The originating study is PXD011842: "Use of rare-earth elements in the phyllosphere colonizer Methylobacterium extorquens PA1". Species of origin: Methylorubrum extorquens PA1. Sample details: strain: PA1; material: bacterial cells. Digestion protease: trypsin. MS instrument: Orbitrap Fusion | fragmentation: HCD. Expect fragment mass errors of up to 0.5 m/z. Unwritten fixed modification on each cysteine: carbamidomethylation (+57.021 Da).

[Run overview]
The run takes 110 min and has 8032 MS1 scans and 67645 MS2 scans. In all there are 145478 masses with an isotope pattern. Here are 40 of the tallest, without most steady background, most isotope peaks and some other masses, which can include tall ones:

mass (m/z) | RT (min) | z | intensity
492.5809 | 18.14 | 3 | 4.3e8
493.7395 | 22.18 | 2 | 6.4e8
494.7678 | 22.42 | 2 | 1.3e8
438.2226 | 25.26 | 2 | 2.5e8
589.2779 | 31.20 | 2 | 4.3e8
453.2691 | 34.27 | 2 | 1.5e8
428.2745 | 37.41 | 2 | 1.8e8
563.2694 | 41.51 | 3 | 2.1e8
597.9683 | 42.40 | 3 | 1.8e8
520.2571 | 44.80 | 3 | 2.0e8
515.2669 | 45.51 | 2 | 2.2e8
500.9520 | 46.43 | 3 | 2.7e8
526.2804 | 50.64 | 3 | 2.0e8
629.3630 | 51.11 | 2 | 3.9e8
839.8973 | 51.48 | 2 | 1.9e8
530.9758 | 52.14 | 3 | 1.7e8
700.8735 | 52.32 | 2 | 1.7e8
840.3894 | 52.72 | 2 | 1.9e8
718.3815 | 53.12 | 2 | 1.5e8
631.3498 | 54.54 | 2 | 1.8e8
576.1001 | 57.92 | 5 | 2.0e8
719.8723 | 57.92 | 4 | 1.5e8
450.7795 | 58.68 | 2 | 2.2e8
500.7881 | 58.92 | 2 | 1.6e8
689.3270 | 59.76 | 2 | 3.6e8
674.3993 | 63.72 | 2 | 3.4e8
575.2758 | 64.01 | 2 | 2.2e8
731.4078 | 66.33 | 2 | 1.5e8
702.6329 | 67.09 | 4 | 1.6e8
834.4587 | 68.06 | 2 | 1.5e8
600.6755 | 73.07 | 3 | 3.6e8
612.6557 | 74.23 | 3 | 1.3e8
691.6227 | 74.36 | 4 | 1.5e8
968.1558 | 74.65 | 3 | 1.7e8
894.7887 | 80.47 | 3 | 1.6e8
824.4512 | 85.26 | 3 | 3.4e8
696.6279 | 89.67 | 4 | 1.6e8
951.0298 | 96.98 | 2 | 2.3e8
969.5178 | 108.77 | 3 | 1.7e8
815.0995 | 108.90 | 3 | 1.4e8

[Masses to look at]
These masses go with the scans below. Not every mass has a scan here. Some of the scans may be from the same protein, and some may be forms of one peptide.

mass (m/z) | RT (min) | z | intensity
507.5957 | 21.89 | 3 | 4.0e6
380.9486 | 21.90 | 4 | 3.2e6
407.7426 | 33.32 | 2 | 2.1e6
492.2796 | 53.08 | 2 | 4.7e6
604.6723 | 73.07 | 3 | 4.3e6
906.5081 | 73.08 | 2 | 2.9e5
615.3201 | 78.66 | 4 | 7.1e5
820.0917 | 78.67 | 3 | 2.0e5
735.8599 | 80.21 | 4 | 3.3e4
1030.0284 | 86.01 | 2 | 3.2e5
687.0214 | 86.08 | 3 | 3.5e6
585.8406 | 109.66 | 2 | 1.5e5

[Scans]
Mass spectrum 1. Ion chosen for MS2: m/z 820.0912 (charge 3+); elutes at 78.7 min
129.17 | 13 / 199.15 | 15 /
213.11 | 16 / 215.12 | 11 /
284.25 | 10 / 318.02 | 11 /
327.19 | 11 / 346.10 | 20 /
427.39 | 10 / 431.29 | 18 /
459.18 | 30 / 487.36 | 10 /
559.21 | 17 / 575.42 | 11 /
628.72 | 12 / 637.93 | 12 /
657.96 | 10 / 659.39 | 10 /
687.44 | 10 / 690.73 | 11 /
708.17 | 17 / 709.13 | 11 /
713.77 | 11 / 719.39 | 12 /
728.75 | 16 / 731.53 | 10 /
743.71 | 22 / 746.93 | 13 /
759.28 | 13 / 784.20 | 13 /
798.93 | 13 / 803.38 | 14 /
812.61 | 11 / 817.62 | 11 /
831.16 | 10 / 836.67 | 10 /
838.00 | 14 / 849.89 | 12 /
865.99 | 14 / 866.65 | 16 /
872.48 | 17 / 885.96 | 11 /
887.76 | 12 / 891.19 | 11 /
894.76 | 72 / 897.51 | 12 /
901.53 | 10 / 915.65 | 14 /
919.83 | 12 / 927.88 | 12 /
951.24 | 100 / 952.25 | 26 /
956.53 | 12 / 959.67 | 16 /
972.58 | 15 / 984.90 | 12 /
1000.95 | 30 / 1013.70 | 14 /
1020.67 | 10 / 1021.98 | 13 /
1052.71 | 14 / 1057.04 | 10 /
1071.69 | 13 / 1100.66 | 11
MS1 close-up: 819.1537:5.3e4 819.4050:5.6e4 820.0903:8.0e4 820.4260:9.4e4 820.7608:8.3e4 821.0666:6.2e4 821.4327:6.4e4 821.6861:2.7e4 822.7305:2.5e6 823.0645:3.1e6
ID: VDMLVIGGGMANTFLHAQGKDVGK
Estimated confidence: 0.98
Fragment matches:
129.17  y1-18
215.12  b2
346.10  b3
459.18  b4
708.17  y13^2
731.53  y7
743.71  y14^2
865.99  y17^2
894.76  y18^2
951.24  y19^2
1000.95  y20^2
1052.71  y10
1057.04  y21^2

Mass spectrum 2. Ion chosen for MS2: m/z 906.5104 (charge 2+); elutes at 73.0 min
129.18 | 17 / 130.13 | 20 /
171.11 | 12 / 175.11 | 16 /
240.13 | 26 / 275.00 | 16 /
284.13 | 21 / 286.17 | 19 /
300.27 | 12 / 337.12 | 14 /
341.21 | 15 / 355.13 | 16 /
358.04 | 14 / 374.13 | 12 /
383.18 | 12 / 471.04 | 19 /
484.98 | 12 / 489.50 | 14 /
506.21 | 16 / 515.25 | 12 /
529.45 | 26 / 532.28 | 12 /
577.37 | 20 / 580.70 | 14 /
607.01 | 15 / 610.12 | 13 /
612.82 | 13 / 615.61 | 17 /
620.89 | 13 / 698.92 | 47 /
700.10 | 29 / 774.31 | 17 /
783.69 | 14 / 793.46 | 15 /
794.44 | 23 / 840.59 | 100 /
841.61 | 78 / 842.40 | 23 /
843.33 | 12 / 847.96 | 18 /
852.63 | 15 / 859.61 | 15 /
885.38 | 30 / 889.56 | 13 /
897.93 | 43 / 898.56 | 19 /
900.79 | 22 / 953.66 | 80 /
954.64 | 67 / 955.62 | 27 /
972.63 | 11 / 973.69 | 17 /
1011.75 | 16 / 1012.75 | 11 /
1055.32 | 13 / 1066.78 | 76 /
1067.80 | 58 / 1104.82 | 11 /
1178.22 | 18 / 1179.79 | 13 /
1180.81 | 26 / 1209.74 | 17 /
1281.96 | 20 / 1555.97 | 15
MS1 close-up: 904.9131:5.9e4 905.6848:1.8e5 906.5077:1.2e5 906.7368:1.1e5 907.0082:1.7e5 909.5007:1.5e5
ID: EKNCTIILPVDALVAR
Estimated confidence: 0.99
Fragment matches:
175.11  y1
240.13  b2-18
355.13  b3-17
515.25  b4-17
529.45  y5
532.28  b4
840.59  y8
859.61  b7
897.93  p-18^2
953.66  y9
972.63  b8
1066.78  y10
1067.80  y10 iso1
1179.79  y11

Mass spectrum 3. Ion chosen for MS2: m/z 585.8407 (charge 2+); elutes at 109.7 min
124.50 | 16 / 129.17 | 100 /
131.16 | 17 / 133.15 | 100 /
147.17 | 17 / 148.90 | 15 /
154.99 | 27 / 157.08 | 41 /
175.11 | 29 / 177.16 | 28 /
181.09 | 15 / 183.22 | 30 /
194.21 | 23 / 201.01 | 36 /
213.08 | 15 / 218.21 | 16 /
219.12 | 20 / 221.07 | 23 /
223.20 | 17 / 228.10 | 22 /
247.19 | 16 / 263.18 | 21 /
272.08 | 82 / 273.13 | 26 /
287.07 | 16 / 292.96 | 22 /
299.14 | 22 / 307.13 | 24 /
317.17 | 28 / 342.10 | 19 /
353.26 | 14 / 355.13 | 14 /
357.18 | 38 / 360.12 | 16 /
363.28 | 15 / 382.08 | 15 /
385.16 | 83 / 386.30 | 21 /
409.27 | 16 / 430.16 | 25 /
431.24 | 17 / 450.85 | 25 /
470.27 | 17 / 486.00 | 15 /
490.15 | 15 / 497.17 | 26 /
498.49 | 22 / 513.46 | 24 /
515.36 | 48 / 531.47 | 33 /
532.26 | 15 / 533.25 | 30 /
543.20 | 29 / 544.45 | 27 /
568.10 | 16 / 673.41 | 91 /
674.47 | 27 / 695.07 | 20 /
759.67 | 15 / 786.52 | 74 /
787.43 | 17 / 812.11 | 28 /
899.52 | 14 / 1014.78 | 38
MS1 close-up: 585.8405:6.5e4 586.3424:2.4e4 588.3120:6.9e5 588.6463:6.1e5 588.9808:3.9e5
ID: (+43.01)-IDLLENLVAK
Estimated confidence: 0.90
Fragment matches:
129.17  a1
147.17  y1
157.08  b1
218.21  y2
272.08  b2
299.14  y3-18
317.17  y3
357.18  a3
385.16  b3
386.30  b3 iso1
430.16  y4
470.27  a4
544.45  y5
673.41  y6
674.47  y6 iso1
786.52  y7
787.43  y7 iso1
899.52  y8

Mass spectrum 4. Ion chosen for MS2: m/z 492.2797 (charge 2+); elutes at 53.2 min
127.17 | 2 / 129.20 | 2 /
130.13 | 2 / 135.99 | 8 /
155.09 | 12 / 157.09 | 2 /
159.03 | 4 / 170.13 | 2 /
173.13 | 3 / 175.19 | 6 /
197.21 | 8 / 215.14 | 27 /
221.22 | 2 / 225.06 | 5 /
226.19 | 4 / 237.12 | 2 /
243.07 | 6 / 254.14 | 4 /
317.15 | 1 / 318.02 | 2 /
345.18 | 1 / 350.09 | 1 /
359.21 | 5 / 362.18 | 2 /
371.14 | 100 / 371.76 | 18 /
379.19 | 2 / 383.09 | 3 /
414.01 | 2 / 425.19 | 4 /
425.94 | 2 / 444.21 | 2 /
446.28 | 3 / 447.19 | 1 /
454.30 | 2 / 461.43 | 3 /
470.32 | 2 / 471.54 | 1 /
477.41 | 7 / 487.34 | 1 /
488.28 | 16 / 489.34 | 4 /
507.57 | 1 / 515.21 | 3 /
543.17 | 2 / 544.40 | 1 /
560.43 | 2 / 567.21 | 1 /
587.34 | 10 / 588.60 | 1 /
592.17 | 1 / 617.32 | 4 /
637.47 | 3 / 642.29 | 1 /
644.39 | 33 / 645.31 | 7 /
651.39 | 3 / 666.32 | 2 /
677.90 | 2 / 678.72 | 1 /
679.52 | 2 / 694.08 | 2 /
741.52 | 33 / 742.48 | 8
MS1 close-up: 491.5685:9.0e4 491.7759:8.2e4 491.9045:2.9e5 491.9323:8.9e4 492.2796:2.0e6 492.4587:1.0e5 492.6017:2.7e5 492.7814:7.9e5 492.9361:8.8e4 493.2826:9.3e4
ID: ELPGVEALR
Estimated confidence: 0.99
Fragment matches:
175.19  y1
215.14  a2
225.06  b2-18
243.07  b2
359.21  y3
371.14  y7^2
488.28  y4
489.34  y4 iso1
587.34  y5
644.39  y6
645.31  y6 iso1
741.52  y7
742.48  y7 iso1

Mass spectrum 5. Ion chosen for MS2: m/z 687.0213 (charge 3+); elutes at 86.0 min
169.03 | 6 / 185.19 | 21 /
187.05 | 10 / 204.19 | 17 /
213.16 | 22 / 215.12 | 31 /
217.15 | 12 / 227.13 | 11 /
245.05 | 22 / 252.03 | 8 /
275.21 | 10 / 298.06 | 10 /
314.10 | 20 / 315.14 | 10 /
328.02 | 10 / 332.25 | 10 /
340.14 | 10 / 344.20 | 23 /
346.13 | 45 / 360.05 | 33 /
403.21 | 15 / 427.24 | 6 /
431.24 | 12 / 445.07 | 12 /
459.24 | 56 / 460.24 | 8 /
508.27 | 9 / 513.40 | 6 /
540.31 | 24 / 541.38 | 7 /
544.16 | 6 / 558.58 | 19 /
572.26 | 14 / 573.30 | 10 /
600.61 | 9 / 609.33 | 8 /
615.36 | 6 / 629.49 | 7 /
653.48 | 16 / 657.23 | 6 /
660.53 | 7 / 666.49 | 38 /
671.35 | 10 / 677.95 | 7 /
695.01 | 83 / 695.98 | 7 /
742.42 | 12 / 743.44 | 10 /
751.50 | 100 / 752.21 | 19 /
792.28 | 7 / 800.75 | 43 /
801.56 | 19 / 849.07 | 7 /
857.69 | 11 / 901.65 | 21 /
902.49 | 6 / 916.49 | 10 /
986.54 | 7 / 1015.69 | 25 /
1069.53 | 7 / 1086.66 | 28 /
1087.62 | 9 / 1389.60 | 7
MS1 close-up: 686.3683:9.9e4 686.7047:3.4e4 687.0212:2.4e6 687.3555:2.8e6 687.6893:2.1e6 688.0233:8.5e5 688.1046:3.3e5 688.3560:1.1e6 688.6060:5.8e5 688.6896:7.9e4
Compared with scan 1, this peptide measures about 399.21 Da lighter. Shared peaks include that scan's b2, b3 and b4. Shifted by that mass, divided by the ion's charge: that scan's y7 to 332.25 (y3 here), y10 to 653.48 (y6 here), y13^2 to 508.27 (y9^2 here), y14^2 to 544.16 (y10^2 here), y17^2 to 666.49 (y13^2 here).
ID: VDMLVIGGGMANTFLHAQGK
Estimated confidence: 0.99
Fragment matches:
187.05  a2 or y2-17
204.19  y2
215.12  b2
332.25  y3
346.13  b3
403.21  y4
431.24  a4
459.24  b4
460.24  b4 iso1
508.27  y9^2
540.31  y5
541.38  y5 iso1
544.16  y10^2
558.58  b5
572.26  y17^3
600.61  y11-18^2
609.33  y11^2
653.48  y6
666.49  y13^2
671.35  b6
695.01  y14^2
742.42  y15-18^2
751.50  y15^2
800.75  y7 or y16^2
857.69  y17^2
901.65  y8
902.49  y8 iso1
1015.69  y9
1069.53  y10-17
1086.66  y10
1087.62  y10 iso1

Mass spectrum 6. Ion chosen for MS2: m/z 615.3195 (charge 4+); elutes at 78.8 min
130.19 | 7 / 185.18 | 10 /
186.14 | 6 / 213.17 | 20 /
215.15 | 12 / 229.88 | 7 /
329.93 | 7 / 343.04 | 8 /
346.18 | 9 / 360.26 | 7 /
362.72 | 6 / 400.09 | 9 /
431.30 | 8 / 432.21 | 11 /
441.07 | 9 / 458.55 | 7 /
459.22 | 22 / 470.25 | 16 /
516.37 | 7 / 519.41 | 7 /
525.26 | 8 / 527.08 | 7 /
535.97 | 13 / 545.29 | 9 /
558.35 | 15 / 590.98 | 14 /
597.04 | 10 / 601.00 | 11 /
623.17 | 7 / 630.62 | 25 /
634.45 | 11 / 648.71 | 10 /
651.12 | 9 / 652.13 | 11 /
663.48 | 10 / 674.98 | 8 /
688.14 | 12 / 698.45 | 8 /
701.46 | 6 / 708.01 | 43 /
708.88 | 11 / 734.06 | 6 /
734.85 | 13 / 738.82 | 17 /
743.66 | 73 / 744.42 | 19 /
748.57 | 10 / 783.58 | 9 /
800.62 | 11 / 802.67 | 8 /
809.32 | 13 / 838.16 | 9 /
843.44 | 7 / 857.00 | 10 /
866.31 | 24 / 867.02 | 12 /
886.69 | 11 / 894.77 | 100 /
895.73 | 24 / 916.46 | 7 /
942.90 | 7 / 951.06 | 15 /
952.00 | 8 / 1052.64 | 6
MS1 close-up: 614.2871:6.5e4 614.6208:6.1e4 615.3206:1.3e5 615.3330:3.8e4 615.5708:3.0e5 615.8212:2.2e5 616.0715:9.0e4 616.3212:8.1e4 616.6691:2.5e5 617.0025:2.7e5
Same neutral mass as scan 1, in a different charge state and at about the same time. Shared peaks include that scan's b3, b4, y10, y13^2, y14^2, y17^2, y18^2 and y19^2.
ID: VDMLVIGGGMANTFLHAQGKDVGK
Estimated confidence: 0.99
Fragment matches:
130.19  y1-17
215.15  b2
346.18  b3
431.30  a4
459.22  b4
470.25  y9^2
527.08  y10^2
558.35  b5
630.62  b13^2
651.12  y12^2
708.01  y13^2
743.66  y14^2
802.67  y8
809.32  y15^2
866.31  y17^2
894.77  y18^2
951.06  y19^2
1052.64  y10

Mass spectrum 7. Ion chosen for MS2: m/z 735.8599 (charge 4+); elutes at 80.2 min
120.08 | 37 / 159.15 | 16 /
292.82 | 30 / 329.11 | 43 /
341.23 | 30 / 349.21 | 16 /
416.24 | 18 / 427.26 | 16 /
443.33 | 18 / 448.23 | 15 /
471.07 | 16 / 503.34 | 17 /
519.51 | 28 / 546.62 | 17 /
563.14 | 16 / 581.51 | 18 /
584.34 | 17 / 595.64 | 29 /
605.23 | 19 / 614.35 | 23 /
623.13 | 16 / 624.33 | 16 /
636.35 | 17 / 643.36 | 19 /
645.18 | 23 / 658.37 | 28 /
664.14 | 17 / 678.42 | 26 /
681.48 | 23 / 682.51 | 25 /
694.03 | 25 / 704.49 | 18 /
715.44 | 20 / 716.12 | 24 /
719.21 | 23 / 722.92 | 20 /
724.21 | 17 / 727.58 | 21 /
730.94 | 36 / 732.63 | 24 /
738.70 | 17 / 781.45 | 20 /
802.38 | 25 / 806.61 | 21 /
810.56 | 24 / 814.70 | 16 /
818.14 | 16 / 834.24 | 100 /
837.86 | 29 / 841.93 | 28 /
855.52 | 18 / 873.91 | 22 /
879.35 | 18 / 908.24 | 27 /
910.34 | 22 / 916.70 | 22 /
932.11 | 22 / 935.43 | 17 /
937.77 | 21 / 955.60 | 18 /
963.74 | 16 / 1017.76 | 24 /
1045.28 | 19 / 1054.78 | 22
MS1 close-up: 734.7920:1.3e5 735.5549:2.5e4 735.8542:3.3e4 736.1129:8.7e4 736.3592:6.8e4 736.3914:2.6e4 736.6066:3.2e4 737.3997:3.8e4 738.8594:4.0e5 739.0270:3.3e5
ID: unidentified

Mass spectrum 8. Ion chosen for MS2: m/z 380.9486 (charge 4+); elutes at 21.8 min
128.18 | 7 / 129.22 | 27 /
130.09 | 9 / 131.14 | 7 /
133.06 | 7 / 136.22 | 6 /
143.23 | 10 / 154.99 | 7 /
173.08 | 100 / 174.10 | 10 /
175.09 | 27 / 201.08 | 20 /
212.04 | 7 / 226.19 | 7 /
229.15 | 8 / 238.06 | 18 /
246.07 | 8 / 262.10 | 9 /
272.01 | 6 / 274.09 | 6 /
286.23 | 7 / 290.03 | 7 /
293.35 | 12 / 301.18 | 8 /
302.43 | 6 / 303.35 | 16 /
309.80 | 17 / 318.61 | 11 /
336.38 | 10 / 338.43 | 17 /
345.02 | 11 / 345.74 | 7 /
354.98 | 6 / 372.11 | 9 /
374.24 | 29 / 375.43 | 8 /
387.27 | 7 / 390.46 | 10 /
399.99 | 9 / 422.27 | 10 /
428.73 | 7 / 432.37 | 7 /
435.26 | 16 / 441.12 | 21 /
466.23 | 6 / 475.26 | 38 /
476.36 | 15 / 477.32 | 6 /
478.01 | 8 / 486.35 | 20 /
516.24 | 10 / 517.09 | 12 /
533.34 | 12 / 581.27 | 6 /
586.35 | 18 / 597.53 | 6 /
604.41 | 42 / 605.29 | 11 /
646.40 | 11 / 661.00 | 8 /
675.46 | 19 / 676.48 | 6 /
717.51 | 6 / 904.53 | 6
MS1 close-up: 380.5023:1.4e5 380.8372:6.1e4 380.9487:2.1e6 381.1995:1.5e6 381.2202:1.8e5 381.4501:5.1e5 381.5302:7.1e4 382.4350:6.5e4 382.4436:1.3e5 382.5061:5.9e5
ID: SLCEKDLAETAKR
Estimated confidence: 0.99
Fragment matches:
173.08  a2
175.09  y1
201.08  b2
286.23  y2-17
303.35  y2
309.80  b5^2
338.43  y6^2
374.24  y3
375.43  y3 iso1
441.12  y11^3
475.26  y4
476.36  y4 iso1
516.24  y9^2
586.35  y5-18
604.41  y5
605.29  y5 iso1
661.00  y11^2
675.46  y6
676.48  y6 iso1
717.51  y12^2

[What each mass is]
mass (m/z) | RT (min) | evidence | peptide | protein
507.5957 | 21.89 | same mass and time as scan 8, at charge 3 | SLCEKDLAETAKR | pgk
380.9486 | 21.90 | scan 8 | SLCEKDLAETAKR | pgk
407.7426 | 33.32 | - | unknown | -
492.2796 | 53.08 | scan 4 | ELPGVEALR | pgk
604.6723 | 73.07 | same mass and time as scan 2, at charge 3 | EKNCTIILPVDALVAR | pgk
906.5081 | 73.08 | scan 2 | EKNCTIILPVDALVAR | pgk
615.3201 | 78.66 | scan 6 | VDMLVIGGGMANTFLHAQGKDVGK | pgk
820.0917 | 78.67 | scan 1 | VDMLVIGGGMANTFLHAQGKDVGK | pgk
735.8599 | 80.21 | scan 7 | unknown | -
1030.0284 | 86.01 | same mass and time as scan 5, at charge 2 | VDMLVIGGGMANTFLHAQGK | pgk
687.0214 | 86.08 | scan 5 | VDMLVIGGGMANTFLHAQGK | pgk
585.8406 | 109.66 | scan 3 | (+43.01)-IDLLENLVAK | pgk

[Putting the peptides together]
- Scans 1, 2, 3, 4, 5, 6 and 8: 6 peptides of Phosphoglycerate kinase (pgk, A9W5A7, Methylorubrum extorquens). These scans cover residues 204-250, 257-272 and 389-397 of its 400 residues.